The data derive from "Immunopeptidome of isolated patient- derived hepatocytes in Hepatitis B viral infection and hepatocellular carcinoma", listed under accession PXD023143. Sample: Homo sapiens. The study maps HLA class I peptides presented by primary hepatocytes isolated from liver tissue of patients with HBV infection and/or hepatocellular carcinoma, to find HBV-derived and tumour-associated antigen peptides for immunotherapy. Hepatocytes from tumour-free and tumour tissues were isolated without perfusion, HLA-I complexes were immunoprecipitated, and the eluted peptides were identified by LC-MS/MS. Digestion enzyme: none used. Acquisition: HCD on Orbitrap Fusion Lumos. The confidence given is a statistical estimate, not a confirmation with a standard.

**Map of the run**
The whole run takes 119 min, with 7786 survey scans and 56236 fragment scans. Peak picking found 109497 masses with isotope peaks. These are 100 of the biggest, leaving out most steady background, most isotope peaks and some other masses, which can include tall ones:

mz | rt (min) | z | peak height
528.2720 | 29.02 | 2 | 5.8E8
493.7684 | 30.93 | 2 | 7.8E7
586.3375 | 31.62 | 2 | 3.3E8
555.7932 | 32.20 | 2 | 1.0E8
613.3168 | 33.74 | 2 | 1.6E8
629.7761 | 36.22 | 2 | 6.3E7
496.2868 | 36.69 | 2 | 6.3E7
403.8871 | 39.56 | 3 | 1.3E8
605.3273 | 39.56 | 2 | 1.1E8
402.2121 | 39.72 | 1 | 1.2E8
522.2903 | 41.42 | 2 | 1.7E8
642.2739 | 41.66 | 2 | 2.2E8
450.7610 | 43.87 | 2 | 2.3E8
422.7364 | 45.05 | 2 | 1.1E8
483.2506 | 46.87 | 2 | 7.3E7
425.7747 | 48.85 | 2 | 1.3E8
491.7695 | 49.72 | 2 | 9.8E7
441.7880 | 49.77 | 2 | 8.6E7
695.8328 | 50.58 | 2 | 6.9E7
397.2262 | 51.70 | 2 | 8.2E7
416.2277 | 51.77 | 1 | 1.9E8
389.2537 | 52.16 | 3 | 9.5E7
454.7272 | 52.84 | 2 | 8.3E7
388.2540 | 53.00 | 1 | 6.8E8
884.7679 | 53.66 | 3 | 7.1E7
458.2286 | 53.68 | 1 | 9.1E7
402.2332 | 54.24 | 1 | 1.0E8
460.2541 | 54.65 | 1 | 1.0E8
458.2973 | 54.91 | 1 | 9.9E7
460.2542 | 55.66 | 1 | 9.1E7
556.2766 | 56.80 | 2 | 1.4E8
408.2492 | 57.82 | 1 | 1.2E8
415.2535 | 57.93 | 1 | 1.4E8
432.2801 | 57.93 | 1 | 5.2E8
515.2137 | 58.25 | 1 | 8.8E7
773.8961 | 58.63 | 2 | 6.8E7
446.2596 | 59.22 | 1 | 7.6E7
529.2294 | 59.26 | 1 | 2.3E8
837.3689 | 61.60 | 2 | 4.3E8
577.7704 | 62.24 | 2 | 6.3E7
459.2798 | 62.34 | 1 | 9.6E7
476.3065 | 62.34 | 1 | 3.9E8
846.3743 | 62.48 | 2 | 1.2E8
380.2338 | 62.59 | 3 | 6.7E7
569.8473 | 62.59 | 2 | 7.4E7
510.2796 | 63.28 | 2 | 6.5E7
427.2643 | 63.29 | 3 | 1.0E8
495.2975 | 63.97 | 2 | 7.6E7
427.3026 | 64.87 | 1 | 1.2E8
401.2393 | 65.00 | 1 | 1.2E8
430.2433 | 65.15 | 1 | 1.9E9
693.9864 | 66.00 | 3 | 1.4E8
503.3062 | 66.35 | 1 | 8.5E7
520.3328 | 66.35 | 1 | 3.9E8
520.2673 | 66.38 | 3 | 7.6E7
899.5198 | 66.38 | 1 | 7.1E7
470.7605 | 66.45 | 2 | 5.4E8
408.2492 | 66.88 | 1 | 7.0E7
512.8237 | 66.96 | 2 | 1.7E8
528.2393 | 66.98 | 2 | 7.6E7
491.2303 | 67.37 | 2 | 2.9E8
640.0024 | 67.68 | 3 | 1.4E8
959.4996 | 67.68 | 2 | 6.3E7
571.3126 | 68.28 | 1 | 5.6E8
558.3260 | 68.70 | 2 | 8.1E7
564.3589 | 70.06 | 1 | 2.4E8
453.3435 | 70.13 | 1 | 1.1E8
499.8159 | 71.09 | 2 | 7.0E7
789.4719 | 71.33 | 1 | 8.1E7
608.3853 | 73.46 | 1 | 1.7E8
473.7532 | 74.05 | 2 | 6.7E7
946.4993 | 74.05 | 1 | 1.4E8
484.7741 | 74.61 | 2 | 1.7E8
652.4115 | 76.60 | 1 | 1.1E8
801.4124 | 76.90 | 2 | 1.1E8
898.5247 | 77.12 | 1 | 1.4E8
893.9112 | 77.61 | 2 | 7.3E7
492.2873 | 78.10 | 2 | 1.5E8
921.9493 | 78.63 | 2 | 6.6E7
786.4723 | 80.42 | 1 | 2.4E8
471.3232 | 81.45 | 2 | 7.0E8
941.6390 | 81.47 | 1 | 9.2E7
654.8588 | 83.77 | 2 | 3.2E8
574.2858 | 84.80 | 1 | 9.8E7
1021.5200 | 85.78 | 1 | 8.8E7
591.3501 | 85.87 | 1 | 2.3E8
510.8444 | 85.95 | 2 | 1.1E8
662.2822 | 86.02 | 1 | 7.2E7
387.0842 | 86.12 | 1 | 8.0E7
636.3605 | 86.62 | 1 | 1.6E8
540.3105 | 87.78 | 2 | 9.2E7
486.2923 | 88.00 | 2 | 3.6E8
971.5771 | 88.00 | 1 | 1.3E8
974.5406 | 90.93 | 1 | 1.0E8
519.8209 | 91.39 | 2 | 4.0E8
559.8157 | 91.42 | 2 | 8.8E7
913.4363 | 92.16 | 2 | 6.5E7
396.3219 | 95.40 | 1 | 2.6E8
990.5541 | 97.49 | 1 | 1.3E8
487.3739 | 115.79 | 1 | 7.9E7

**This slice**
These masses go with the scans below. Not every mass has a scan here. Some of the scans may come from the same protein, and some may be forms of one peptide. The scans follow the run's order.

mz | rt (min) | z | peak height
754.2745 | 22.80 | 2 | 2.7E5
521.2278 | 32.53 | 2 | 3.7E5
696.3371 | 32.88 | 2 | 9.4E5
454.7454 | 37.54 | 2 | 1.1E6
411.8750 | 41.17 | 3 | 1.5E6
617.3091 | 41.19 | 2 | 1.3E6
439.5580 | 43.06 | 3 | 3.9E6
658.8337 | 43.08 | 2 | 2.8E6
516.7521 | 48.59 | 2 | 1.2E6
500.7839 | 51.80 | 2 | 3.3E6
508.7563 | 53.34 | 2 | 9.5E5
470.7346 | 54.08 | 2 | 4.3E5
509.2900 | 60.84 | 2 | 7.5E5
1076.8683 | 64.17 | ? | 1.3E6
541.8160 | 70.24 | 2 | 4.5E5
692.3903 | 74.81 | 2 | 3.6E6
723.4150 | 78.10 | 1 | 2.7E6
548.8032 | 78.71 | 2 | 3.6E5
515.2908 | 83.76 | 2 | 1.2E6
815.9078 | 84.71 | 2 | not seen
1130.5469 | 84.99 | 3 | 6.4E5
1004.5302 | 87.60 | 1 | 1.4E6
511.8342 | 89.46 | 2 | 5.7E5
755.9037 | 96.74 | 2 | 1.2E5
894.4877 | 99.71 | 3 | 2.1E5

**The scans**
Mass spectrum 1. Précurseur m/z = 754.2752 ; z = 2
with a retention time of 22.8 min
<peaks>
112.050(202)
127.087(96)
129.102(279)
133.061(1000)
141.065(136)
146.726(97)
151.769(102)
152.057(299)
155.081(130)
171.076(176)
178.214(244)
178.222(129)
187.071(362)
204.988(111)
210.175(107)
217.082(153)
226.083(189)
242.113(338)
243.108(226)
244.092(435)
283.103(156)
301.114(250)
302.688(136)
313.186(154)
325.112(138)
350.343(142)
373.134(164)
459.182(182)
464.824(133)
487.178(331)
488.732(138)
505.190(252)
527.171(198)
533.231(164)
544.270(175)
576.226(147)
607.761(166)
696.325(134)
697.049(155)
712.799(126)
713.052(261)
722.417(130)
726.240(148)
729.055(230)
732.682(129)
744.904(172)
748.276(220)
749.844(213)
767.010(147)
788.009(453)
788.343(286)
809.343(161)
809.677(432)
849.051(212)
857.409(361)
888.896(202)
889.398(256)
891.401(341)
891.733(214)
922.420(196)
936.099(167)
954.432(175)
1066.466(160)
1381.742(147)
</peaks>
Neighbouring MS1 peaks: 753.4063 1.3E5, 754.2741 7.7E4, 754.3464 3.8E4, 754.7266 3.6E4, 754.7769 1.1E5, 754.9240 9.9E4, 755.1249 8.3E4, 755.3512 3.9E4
Top hit: unknown

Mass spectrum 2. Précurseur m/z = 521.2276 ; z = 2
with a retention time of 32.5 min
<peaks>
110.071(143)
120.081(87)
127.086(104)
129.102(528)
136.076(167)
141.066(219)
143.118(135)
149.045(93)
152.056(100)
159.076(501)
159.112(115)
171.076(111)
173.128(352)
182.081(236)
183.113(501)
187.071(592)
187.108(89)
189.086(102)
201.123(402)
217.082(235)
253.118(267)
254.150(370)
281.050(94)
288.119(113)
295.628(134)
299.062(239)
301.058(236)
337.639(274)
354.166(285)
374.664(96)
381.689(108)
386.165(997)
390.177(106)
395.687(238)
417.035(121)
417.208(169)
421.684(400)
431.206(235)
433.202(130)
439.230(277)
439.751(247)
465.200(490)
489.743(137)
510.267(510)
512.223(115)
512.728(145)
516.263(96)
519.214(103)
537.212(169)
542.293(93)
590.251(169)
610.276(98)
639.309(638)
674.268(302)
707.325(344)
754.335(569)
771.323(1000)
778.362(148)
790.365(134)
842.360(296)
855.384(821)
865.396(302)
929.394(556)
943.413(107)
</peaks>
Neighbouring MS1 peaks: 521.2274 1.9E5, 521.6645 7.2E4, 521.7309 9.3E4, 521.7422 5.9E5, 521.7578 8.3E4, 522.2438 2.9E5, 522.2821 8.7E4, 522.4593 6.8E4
Top hit: GETDEATRY
Est. probability: 99%
Also possible: n/a
Peaks accounted for: [(855.384, "y7+"), (639.309, "y5+"), (187.071, "b2+"), (754.335, "y6+"), (510.267, "y4+"), (159.076, "a2+"), (421.684, "b8-H2O++"), (842.360, "b8-H2O+"), (439.230, "y3+"), (182.081, "y1+"), (136.076, "Imm-Y"), (512.728, "p-H2O++ 13C"), (512.223, "p-H2O++"), (288.119, "b3+")]
Probable co-eluting peptide: ISAPHM[Oxidation]HAY/2 at m/z 521.74, with b2+ 201.123, y2+ 253.118, y3+ 390.177, y4+ 537.212, y5+ 674.268, y6+ 771.323, b7+ 790.365, y8+ 929.394

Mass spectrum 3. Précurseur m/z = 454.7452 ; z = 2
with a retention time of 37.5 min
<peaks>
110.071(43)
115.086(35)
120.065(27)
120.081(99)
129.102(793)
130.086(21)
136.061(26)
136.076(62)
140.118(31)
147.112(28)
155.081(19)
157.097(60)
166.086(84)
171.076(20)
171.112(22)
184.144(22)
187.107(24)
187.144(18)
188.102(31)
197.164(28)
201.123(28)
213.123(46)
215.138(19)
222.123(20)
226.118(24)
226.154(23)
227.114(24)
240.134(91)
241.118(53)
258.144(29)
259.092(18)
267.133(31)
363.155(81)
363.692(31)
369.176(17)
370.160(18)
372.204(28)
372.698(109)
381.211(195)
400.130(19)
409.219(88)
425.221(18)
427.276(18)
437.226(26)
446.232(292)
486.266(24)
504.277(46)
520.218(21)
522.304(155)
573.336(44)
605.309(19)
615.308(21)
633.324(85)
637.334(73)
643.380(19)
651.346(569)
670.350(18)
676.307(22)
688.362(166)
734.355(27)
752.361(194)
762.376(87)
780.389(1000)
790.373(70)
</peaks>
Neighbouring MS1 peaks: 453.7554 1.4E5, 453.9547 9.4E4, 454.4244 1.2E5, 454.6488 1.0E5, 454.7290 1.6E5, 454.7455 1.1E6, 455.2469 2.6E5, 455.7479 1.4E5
Top hit: KEEISRF
Est. probability: 90%
Also possible: n/a
Peaks accounted for: [(780.389, "y6+"), (651.346, "y5+"), (446.232, "p-NH3++"), (522.304, "y4+"), (120.081, "Imm-F"), (240.134, "b2-H2O+"), (409.219, "y3+"), (762.376, "y6-H2O+"), (166.086, "y1+"), (241.118, "b2-NH3+"), (363.692, "b6-NH3++"), (258.144, "b2+"), (201.123, "int. IS"), (372.204, "b6++"), (486.266, "int. EISR"), (370.160, "b3-NH3+"), (259.092, "int. EE"), (369.176, "b3-H2O+")]

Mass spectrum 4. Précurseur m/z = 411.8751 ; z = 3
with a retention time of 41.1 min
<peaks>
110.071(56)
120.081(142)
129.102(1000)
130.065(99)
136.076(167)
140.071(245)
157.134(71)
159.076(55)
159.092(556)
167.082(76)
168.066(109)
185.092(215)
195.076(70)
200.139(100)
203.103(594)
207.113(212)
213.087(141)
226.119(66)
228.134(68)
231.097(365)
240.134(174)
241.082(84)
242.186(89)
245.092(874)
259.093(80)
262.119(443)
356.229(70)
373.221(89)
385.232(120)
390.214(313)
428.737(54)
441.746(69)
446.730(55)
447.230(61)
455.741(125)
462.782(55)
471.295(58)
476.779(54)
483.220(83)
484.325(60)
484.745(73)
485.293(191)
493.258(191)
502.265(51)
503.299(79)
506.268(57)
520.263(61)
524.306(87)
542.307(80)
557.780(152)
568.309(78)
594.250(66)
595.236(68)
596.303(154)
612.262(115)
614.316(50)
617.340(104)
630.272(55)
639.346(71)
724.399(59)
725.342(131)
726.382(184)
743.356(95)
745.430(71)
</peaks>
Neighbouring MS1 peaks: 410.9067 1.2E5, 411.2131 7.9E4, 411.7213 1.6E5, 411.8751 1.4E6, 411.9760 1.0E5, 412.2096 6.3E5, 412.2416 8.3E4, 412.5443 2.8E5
Top hit: TEEEKNIKWG
Est. probability: 99%
Also possible: n/a
Peaks accounted for: [(203.103, "a2+"), (159.092, "Imm-W"), (262.119, "y2+"), (231.097, "b2+"), (390.214, "y3+"), (493.258, "y8-H2O++"), (557.780, "y9-H2O++"), (213.087, "b2-H2O+"), (617.340, "y5+"), (373.221, "y6++"), (542.307, "int. NIKW"), (503.299, "y4+"), (745.430, "y6+"), (356.229, "int. KNI"), (484.325, "int. KNIK"), (428.737, "y7-H2O++"), (502.265, "y8++")]

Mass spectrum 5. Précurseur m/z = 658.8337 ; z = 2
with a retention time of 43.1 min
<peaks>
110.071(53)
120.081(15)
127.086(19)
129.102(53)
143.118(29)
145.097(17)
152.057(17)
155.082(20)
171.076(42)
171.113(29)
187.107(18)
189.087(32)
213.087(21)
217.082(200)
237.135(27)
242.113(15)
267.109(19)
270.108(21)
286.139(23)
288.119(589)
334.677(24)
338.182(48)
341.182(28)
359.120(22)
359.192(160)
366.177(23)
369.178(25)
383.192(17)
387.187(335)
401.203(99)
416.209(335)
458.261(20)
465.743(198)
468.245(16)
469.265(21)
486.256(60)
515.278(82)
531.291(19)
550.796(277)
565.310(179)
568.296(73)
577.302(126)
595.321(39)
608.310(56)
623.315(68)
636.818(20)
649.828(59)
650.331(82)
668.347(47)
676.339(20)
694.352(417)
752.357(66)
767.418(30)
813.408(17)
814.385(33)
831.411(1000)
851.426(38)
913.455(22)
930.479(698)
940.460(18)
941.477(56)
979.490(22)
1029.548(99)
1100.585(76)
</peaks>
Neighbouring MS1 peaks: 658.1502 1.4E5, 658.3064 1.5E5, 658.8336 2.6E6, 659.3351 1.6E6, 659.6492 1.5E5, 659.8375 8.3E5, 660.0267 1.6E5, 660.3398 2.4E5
Top hit: TDAVVHEVQRY
Est. probability: 99%
Also possible: n/a
Peaks accounted for: [(831.411, "y6+"), (930.479, "y7+"), (288.119, "b3+"), (694.352, "y5+"), (387.187, "b4+"), (416.209, "y6++"), (550.796, "y9++"), (217.082, "b2+"), (465.743, "y7++"), (565.310, "y4+"), (359.192, "a4+"), (1029.548, "y8+"), (515.278, "y8++"), (650.331, "p-H2O++ 13C"), (1100.585, "y9+"), (568.296, "b10++"), (623.315, "b6+"), (752.357, "b7+"), (486.256, "b5+"), (649.828, "p-H2O++"), (608.310, "y10++"), (110.071, "Imm-H"), (338.182, "y2+"), (595.321, "a6+"), (851.426, "b8+"), (814.385, "y6-NH3+"), (189.087, "a2+"), (171.113, "int. AV"), (143.118, "int. AV-CO"), (237.135, "int. VH"), (369.178, "b4-H2O+"), (286.139, "int. DAV"), (366.177, "int. VHE"), (979.490, "b9+"), (913.455, "y7-NH3+"), (270.108, "b3-H2O+"), (676.339, "y5-H2O+"), (458.261, "a5+"), (267.109, "int. HE"), (813.408, "y6-H2O+"), (468.245, "b5-H2O+")]

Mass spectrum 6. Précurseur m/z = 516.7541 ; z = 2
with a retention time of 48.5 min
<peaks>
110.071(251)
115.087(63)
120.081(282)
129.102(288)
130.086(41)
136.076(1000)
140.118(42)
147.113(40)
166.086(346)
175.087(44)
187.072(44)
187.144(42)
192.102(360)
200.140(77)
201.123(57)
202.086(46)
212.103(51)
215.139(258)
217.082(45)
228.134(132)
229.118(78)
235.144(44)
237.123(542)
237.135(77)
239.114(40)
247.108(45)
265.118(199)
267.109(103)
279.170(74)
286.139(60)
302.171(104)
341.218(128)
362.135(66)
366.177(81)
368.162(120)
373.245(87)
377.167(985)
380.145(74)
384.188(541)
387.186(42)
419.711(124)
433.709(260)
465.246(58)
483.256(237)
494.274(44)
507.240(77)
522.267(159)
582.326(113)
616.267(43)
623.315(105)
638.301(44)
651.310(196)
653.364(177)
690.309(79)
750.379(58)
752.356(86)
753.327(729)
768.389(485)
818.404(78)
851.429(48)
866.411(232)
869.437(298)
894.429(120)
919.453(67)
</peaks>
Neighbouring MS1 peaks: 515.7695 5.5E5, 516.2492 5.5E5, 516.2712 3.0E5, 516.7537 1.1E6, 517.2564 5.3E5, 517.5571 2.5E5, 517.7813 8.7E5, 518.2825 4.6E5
Top hit: YTDAVVHEV
Est. probability: 99%
Also possible: n/a
Peaks accounted for: [(136.076, "Imm-Y"), (237.123, "a2+"), (384.188, "y3+"), (768.389, "y7+"), (869.437, "y8+"), (110.071, "Imm-H"), (483.256, "y4+"), (265.118, "b2+"), (653.364, "y6+"), (582.326, "y5+"), (366.177, "y3-H2O+"), (229.118, "y2-H2O+"), (380.145, "b3+"), (362.135, "b3-H2O+"), (286.139, "int. DAV"), (465.246, "y4-H2O+"), (750.379, "y7-H2O+"), (851.429, "y8-H2O+"), (247.108, "b2-H2O+"), (387.186, "int. TDAV")]

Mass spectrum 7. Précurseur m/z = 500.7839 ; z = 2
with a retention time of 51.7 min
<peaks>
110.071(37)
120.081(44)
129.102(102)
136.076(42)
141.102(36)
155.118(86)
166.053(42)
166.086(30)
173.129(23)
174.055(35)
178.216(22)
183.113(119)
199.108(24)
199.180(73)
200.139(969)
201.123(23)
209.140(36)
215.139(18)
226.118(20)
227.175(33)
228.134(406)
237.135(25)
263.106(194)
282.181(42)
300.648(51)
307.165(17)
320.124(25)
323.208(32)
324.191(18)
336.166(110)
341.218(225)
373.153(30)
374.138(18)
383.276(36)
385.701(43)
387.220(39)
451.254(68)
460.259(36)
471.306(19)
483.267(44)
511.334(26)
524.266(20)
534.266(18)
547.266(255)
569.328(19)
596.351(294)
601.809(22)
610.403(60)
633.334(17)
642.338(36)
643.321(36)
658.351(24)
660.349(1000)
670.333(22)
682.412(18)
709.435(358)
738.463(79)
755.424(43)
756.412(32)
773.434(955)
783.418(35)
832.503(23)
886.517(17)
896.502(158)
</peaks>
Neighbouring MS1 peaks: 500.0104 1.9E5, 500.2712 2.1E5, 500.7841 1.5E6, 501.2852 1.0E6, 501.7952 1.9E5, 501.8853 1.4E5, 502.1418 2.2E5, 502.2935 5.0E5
Top hit: NLILRQPM[Oxidation]
Est. probability: 99%
Also possible: n/a
Peaks accounted for: [(660.349, "y5+"), (200.139, "a2+"), (773.434, "y6+"), (228.134, "b2+"), (709.435, "y6-CH4SO+"), (596.351, "y5-CH4SO+"), (547.266, "y4+"), (341.218, "b3+"), (263.106, "y2+"), (738.463, "b6+"), (199.180, "int. LI-CO"), (610.403, "b5+"), (483.267, "y4-CH4SO+"), (166.053, "y1+"), (387.220, "y6++"), (643.321, "y5-NH3+"), (383.276, "int. ILR"), (227.175, "int. LI"), (756.412, "y6-NH3+"), (323.208, "b3-H2O+"), (373.153, "y3-H2O+"), (511.334, "int. ILRQ"), (199.108, "y2-CH4SO+"), (226.118, "int. QP"), (324.191, "b3-NH3+"), (374.138, "y3-NH3+"), (886.517, "y7+")]

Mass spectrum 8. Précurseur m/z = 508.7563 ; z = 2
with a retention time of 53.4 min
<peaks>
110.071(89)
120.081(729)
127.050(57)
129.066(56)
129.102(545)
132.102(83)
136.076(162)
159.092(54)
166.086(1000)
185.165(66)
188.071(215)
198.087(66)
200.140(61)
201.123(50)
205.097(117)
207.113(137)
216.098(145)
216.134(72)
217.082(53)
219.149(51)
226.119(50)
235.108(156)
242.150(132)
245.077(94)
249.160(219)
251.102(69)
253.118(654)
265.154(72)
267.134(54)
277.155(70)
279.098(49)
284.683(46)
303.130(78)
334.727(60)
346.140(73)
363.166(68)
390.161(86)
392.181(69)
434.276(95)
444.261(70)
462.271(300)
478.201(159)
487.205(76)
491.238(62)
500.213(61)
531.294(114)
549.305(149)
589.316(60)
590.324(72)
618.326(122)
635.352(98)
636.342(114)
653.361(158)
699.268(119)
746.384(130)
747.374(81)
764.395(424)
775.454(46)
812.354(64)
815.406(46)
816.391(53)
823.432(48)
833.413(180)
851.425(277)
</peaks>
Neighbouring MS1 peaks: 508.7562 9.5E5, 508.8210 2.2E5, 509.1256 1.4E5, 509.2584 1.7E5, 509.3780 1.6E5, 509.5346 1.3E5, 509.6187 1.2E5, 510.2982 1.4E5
Top hit: KSFVSSQSF
Est. probability: 99%
Also possible: n/a
Peaks accounted for: [(166.086, "y1+"), (120.081, "Imm-F"), (253.118, "y2+"), (764.395, "b7+"), (462.271, "b4+"), (851.425, "b8+"), (833.413, "b8-H2O+"), (235.108, "y2-H2O+"), (549.305, "b5+"), (216.098, "int. SQ"), (746.384, "b7-H2O+"), (618.326, "b6-H2O+"), (531.294, "b5-H2O+"), (434.276, "a4+"), (390.161, "int. SSQS"), (747.374, "b7-NH3+"), (303.130, "int. SSQ"), (216.134, "b2+"), (444.261, "b4-H2O+"), (363.166, "y3-H2O+"), (198.087, "int. SQ-H2O"), (823.432, "a8+")]

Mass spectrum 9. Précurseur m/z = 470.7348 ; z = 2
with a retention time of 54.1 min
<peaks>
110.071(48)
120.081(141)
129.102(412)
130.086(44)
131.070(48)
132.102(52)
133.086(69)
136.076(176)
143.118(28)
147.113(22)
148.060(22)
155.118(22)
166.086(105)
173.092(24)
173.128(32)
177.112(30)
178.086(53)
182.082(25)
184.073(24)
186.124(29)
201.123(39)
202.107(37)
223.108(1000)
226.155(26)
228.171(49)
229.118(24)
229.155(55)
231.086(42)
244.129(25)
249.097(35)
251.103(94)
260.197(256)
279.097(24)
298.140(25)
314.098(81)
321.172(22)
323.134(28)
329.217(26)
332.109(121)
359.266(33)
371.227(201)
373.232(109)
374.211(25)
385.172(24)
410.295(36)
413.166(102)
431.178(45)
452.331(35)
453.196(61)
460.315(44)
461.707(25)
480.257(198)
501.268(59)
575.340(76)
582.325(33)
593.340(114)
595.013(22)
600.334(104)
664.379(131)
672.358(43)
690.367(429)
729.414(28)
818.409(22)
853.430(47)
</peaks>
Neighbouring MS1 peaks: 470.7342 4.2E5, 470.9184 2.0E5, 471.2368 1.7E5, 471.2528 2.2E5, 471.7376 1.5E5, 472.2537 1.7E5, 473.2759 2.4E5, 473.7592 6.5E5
Top hit: SYDDTVKL
Est. probability: 99%
Also possible: n/a
Peaks accounted for: [(223.108, "a2+"), (690.367, "y6+"), (260.197, "y2+"), (136.076, "Imm-Y"), (332.109, "int. DDT"), (251.103, "b2+"), (314.098, "int. DDT-H2O"), (575.340, "y5+"), (132.102, "y1+"), (228.171, "int. VK"), (853.430, "y7+"), (431.178, "int. DDTV"), (460.315, "y4+"), (672.358, "y6-H2O+"), (201.123, "int. TV"), (359.266, "y3+"), (173.128, "int. TV-CO"), (329.217, "int. TVK"), (279.097, "int. YD")]
Probable co-eluting peptide: KSVGEVM[Oxidation]AIGRTF/3 at m/z 470.92, with y1+ 166.086, y4+ 480.257, b5+ 501.268, y5+ 593.340, b6+ 600.334, y6+ 664.379, b8+ 818.409

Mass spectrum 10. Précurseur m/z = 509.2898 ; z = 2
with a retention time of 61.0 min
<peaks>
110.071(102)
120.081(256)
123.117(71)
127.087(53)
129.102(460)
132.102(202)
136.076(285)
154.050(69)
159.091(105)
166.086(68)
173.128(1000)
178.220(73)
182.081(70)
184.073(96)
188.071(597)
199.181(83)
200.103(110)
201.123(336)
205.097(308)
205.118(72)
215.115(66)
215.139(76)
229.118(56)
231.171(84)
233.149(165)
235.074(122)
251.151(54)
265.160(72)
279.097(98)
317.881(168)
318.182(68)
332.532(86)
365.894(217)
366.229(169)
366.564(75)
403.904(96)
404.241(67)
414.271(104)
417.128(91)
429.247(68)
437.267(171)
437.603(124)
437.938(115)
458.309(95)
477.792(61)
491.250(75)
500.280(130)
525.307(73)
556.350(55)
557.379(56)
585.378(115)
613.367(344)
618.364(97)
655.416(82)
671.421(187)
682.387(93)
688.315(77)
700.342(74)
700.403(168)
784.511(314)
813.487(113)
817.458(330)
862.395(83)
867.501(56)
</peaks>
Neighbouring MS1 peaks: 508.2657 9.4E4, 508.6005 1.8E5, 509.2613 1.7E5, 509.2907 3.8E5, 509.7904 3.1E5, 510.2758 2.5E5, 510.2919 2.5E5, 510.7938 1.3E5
Top hit: SIAQKTAIW
Est. probability: 95%
Also possible: SITRELLW (confidence 5%)
The evidence is split between these peptides.
Peaks accounted for, taking the likeliest candidate: [(173.128, "a2+"), (201.123, "b2+"), (817.458, "y7+"), (205.097, "y1+"), (700.403, "b7+"), (500.280, "p-H2O++"), (813.487, "b8+"), (159.091, "Imm-W"), (414.271, "int. KTAI"), (618.364, "y5+"), (682.387, "b7-H2O+"), (318.182, "y2+"), (429.247, "int. AQKT")]

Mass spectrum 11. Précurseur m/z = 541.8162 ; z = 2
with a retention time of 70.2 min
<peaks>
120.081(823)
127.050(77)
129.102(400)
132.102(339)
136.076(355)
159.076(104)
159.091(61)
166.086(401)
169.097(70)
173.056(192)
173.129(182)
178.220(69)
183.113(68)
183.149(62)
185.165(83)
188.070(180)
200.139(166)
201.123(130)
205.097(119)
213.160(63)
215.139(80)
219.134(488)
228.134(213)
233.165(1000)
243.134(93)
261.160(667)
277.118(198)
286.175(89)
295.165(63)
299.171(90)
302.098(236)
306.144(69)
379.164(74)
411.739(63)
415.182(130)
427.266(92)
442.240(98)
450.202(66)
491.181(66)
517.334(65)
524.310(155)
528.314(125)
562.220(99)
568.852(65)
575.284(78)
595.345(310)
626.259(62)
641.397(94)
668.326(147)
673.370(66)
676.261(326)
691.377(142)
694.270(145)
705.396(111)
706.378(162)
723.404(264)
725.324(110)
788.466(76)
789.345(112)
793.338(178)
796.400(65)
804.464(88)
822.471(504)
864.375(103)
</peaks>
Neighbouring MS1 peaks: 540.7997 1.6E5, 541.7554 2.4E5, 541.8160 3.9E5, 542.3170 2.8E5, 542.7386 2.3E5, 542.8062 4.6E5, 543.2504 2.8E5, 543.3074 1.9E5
Top hit: FLVQAKTYL
Est. probability: 99%
Also possible: n/a
Peaks accounted for: [(233.165, "a2+"), (120.081, "Imm-F"), (261.160, "b2+"), (822.471, "y7+"), (136.076, "Imm-Y"), (132.102, "y1+"), (595.345, "y5+"), (723.404, "y6+"), (228.134, "int. VQ"), (200.139, "int. AK"), (706.378, "y6-NH3+"), (524.310, "y4+"), (705.396, "y6-H2O+"), (427.266, "int. VQAK"), (299.171, "int. VQA"), (804.464, "y7-H2O+"), (185.165, "int. LV-CO"), (788.466, "b7+"), (295.165, "y2+"), (411.739, "y7++"), (213.160, "int. LV")]

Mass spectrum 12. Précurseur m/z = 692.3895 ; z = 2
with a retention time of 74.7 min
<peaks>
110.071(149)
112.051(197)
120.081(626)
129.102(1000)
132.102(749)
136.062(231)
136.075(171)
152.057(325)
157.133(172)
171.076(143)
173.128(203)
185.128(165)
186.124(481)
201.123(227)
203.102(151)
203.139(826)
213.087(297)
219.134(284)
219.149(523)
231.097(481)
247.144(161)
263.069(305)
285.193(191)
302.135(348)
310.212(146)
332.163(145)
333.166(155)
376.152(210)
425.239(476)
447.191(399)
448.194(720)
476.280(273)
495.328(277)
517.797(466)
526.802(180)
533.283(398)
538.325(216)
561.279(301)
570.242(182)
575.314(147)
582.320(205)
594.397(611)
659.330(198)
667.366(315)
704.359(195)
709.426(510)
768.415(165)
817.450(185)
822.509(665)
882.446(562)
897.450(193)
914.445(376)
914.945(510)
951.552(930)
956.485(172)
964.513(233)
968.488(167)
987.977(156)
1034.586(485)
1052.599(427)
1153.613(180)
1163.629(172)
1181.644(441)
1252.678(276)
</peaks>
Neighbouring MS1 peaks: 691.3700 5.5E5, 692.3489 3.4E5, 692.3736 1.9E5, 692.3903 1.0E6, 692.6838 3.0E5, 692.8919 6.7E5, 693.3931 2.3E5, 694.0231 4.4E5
Top hit: VGKPLVDIETEAL
Est. probability: 99%
Also possible: n/a
Peaks accounted for: [(129.102, "a2+"), (951.552, "b9+"), (203.139, "y2+"), (132.102, "y1+"), (822.509, "b8+"), (594.397, "b6+"), (709.426, "b7+"), (1034.586, "b10-H2O+"), (231.097, "int. ET"), (186.124, "int. GK"), (425.239, "int. PLVD"), (517.797, "b10-H2O++"), (1181.644, "b11+"), (1052.599, "b10+"), (302.135, "int. TEA"), (667.366, "int. PLVDIE"), (213.087, "int. ET-H2O"), (495.328, "b5+"), (1252.678, "b12+"), (476.280, "b9++"), (538.325, "int. PLVDI"), (582.320, "b11-H2O++"), (285.193, "b3+"), (526.802, "b10++"), (1163.629, "b11-H2O+"), (185.128, "y2-H2O+"), (203.102, "int. ET-CO"), (310.212, "int. PLV")]

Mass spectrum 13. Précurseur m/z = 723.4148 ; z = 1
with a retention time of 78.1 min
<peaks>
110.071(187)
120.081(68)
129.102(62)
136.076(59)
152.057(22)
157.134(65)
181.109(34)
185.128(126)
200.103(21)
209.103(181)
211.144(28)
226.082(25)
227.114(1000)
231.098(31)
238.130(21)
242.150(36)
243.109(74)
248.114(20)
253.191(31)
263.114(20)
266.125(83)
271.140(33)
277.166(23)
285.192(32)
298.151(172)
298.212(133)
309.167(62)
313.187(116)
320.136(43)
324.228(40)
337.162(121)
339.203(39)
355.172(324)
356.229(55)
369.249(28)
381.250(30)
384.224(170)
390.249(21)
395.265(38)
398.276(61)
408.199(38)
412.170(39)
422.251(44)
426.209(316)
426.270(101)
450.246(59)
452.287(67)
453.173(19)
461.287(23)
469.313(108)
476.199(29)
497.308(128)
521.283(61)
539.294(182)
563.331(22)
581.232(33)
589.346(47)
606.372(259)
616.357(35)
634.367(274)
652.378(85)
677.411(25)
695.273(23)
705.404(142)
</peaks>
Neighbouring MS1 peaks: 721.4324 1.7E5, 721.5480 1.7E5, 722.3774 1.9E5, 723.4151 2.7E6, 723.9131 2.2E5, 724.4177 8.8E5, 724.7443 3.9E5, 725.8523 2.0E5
Top hit: ALLAGAHA
Est. probability: 90%
Also possible: ALLAQHA (confidence 5%)
The evidence is split between these peptides.
Peaks accounted for, taking the likeliest candidate: [(227.114, "y2+"), (355.172, "y4+"), (426.209, "y5+"), (634.367, "b7+"), (606.372, "a7+"), (110.071, "Imm-H"), (539.294, "y6+"), (209.103, "y2-H2O+"), (298.151, "y3+"), (705.404, "p-H2O+"), (298.212, "b3+"), (497.308, "b6+"), (185.128, "b2+"), (337.162, "y4-H2O+"), (313.187, "int. LAGA"), (469.313, "a6+"), (426.270, "b5+"), (652.378, "y7+"), (266.125, "int. GAH"), (157.134, "a2+"), (398.276, "a5+"), (242.150, "int. LAG"), (616.357, "b7-H2O+"), (369.249, "b4+"), (200.103, "int. AGA")]

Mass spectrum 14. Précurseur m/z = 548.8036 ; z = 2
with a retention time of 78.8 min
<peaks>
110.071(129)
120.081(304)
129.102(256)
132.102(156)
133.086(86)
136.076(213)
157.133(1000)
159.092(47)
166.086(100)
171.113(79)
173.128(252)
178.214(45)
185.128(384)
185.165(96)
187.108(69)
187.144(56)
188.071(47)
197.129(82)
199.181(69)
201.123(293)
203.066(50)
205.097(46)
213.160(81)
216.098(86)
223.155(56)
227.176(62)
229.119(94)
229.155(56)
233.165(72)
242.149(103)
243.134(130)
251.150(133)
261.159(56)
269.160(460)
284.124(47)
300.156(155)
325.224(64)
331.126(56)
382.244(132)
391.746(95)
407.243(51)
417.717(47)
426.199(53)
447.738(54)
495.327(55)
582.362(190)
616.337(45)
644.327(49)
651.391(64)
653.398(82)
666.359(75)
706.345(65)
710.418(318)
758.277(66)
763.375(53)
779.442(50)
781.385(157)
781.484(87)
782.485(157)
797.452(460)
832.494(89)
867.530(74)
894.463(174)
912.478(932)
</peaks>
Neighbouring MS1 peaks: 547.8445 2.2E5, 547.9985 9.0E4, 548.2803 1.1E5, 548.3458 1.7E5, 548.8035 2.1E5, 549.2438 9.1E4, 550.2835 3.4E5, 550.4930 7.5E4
Top hit: ALDSGASLLHL
Est. probability: 99%
Also possible: n/a
Peaks accounted for: [(157.133, "a2+"), (912.478, "y9+"), (269.160, "y2+"), (797.452, "y8+"), (185.128, "b2+"), (710.418, "y7+"), (201.123, "int. SL"), (173.128, "int. SL-CO"), (582.362, "y5+"), (894.463, "y9-H2O+"), (132.102, "y1+"), (300.156, "b3+"), (251.150, "y2-H2O+"), (382.244, "y3+"), (110.071, "Imm-H"), (229.119, "int. LD"), (216.098, "int. SGA"), (653.398, "y6+"), (199.181, "int. LL-CO"), (227.176, "int. LL"), (331.126, "int. DSGA"), (495.327, "y4+"), (447.738, "y9-H2O++"), (426.199, "b5-H2O+"), (779.442, "y8-H2O+"), (203.066, "int. DS")]

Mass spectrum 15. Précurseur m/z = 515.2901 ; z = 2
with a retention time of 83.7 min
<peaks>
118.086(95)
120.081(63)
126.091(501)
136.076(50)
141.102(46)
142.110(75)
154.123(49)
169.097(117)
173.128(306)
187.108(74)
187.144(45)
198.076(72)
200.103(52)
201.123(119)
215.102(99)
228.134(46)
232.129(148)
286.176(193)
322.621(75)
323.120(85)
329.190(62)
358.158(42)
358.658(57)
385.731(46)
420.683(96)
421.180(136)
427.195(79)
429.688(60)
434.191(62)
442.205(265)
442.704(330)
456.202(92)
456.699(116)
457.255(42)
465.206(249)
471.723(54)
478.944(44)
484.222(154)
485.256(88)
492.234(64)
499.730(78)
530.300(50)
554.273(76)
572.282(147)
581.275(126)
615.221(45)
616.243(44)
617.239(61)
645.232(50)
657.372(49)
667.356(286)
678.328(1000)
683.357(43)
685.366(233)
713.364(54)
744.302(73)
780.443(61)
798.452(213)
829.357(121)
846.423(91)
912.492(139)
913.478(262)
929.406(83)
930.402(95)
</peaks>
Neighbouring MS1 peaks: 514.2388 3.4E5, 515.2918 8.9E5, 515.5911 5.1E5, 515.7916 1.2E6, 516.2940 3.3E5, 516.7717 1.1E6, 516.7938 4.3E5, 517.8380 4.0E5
Top hit: SLFHSILNV
Est. probability: 99%
Also possible: n/a
Peaks accounted for: [(173.128, "a2+"), (667.356, "b6-H2O+"), (685.366, "b6+"), (798.452, "b7+"), (232.129, "y2+"), (572.282, "b5+"), (912.492, "b8+"), (201.123, "b2+"), (215.102, "y2-NH3+"), (118.086, "y1+"), (554.273, "b5-H2O+"), (120.081, "Imm-F"), (780.443, "b7-H2O+"), (657.372, "a6+")]

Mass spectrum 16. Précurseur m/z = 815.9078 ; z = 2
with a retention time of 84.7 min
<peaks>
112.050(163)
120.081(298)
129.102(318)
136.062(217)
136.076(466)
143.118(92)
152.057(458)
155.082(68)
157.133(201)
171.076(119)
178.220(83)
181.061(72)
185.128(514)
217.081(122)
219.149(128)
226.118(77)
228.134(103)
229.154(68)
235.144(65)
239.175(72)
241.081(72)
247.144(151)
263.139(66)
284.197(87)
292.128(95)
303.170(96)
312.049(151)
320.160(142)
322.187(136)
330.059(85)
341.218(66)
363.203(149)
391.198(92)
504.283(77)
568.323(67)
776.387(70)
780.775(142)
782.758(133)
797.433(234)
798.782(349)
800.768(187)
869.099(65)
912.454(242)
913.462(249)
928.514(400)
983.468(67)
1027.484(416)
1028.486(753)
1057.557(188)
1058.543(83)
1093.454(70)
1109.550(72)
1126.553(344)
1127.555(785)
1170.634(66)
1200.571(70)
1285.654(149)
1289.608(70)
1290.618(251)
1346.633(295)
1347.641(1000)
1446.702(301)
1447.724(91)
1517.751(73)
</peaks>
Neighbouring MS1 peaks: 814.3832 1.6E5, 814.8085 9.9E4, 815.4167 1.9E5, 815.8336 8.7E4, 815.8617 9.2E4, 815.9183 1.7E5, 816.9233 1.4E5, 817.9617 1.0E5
Top hit: unknown
Several fragments fit a peptide of similar m/z: IAVGYVDDTQFVRF/2 at m/z 815.42, with b2+ 185.128, b3+ 284.197, y2+ 322.187, b4+ 341.218, b5+ 504.283, y4+ 568.323, y6+ 797.433, y7+ 912.454, y8+ 1027.484, y9+ 1126.553, y10+ 1289.608, y11+ 1346.633

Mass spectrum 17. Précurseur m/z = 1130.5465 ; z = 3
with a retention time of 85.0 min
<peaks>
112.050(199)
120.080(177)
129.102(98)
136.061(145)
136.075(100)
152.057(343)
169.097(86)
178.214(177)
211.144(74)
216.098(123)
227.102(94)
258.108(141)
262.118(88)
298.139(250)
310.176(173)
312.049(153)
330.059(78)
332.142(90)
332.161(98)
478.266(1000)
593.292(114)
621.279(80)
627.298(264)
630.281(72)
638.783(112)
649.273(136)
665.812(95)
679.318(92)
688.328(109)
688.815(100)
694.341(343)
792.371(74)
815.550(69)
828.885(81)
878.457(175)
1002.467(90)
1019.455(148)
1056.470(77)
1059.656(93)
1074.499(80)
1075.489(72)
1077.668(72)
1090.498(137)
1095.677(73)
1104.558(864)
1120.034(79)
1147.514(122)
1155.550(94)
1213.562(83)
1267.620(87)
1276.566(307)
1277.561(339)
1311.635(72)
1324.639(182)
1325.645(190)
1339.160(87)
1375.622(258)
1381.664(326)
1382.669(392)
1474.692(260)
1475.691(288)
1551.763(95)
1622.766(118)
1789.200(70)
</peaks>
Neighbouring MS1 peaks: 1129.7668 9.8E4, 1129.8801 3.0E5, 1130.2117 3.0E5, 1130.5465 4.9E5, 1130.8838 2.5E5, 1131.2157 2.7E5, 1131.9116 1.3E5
Top hit: unknown

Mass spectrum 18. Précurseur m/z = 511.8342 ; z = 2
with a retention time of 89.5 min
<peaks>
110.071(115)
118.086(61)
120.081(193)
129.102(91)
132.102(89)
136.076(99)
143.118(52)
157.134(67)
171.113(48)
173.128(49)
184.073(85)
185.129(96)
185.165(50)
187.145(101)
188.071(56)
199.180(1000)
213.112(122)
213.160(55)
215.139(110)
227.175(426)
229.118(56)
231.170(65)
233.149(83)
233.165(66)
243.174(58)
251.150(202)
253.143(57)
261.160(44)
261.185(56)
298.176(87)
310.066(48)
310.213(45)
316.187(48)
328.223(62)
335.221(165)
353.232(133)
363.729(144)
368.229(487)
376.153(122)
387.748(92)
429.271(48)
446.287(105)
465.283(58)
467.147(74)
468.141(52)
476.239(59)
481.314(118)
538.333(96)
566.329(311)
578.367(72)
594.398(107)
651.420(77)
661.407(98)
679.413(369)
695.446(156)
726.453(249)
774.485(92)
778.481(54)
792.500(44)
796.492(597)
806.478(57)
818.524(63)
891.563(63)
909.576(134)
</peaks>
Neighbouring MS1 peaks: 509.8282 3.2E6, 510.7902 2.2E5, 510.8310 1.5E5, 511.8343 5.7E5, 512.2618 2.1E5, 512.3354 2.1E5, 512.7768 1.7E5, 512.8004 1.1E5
Top hit: ILTTLIHLV
Est. probability: 99%
Also possible: n/a
Peaks accounted for: [(199.180, "a2+"), (796.492, "y7+"), (368.229, "y3+"), (227.175, "b2+"), (251.150, "int. IH"), (695.446, "y6+"), (909.576, "y8+"), (481.314, "y4+"), (110.071, "Imm-H"), (215.139, "int. LT"), (594.398, "y5+"), (446.287, "y8-H2O++"), (187.145, "int. LT-CO"), (387.748, "b7-H2O++"), (774.485, "b7-H2O+"), (298.176, "int. LTT-H2O"), (231.170, "y2+"), (891.563, "y8-H2O+"), (328.223, "b3+"), (118.086, "y1+"), (465.283, "int. TLIH"), (213.160, "y2-H2O+"), (778.481, "y7-H2O+"), (429.271, "b4+"), (316.187, "int. LTT"), (310.213, "b3-H2O+"), (792.500, "b7+")]

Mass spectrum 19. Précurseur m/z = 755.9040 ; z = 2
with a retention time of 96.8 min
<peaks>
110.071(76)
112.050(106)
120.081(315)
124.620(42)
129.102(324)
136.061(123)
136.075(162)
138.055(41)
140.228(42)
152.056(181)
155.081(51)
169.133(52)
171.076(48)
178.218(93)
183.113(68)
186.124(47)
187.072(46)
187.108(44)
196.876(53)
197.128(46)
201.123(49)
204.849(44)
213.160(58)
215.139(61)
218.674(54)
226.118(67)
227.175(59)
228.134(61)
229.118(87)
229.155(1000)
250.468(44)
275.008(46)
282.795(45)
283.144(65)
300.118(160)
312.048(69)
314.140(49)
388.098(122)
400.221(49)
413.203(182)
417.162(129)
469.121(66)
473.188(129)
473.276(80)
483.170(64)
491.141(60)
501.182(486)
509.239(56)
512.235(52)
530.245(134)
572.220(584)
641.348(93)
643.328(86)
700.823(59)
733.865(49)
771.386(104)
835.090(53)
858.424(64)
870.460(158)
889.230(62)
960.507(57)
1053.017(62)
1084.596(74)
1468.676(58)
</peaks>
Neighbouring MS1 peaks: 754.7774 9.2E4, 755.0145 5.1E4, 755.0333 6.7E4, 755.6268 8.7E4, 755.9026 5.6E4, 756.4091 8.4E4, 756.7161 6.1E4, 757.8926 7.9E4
Top hit: SEEALIQVPSDIPL
Est. probability: 90%
Also possible: n/a
Peaks accounted for: [(229.155, "y2+"), (413.203, "int. PSDI"), (300.118, "int. PSD"), (870.460, "b8+"), (530.245, "b5+"), (417.162, "b4+"), (771.386, "b7+"), (641.348, "y6+"), (643.328, "b6+"), (512.235, "b5-H2O+")]

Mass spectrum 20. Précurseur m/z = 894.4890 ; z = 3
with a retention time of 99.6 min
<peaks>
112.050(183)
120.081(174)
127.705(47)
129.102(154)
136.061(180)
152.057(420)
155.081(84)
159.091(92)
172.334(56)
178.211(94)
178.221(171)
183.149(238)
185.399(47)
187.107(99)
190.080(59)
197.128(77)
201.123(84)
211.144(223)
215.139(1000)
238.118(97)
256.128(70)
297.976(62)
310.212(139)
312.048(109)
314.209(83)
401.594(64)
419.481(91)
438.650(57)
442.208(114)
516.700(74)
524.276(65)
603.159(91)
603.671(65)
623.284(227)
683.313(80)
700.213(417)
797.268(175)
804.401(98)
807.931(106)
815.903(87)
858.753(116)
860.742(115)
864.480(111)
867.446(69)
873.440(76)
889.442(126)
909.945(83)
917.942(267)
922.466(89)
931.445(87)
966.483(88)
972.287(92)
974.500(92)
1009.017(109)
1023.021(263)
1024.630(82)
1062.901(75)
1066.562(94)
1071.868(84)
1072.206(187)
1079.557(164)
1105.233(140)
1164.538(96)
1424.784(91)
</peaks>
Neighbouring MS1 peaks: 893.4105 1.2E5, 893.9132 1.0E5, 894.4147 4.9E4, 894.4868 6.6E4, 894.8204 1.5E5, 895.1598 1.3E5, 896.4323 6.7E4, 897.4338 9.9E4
Top hit: TDVDPKTKVM[Oxidation]QEEIFGPILPIVPV
Est. probability: 90%
Also possible: n/a
Peaks accounted for: [(215.139, "y2+"), (917.942, "b16++"), (1023.021, "b18++"), (120.081, "Imm-F"), (1079.557, "b19++"), (310.212, "int. PIV"), (889.442, "b15++"), (966.483, "b17++"), (815.903, "b14++"), (314.209, "y3+"), (197.128, "y2-H2O+"), (867.446, "b8-H2O+")]

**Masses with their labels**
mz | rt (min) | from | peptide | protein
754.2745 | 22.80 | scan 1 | unknown | -
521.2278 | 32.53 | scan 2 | GETDEATRY | ALDH3A2
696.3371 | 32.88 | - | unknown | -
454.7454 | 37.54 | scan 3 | KEEISRF | -
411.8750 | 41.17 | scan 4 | TEEEKNIKWG | TUFM
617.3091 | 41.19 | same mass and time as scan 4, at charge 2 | TEEEKNIKWG | TUFM
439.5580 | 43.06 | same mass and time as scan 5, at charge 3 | TDAVVHEVQRY | CYP2C9 (or a close relative)
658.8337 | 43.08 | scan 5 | TDAVVHEVQRY | CYP2C9 (or a close relative)
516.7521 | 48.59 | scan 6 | YTDAVVHEV | CYP2C9 (or a close relative)
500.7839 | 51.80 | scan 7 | NLILRQPM[Oxidation] | TUFM
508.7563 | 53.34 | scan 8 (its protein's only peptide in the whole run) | KSFVSSQSF | RUBCN (rests on one peptide)
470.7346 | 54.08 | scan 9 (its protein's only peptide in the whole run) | SYDDTVKL | CIAO1 (rests on one peptide)
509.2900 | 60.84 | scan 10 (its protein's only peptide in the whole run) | SIAQKTAIW | ANAPC5 (rests on one peptide)
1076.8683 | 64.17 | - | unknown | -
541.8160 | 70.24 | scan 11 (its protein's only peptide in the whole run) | FLVQAKTYL | NTMT1 (rests on one peptide)
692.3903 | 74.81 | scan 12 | VGKPLVDIETEAL | DBT
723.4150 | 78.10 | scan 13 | ALLAGAHA | PLTP
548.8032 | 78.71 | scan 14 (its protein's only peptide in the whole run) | ALDSGASLLHL | RIPK4 (rests on one peptide)
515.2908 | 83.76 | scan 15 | SLFHSILNV | BAIAP3
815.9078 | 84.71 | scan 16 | unknown | -
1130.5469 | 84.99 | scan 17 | unknown | -
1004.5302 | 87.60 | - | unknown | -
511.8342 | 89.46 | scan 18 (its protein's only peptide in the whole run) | ILTTLIHLV | IPO11 (rests on one peptide)
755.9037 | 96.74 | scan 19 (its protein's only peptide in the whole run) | SEEALIQVPSDIPL | MECR (rests on one peptide)
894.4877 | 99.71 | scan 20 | TDVDPKTKVM[Oxidation]QEEIFGPILPIVPV | ALDH3A2

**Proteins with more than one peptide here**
- Scans 2 and 20: 2 peptides of Aldehyde dehydrogenase family 3 member A2 (ALDH3A2, P51648). These scans cover residues 304-312 and 319-342 of its 485 residues.
- Scans 4 and 7: 2 peptides of Elongation factor Tu, mitochondrial (TUFM, P49411). These scans cover residues 410-417 and 446-455 of its 455 residues.
- Scans 5 and 6: 2 peptides of Cytochrome P450 2C9 (CYP2C9, P11712). These scans cover residues 347-358 of its 490 residues. Each could also come from a close relative.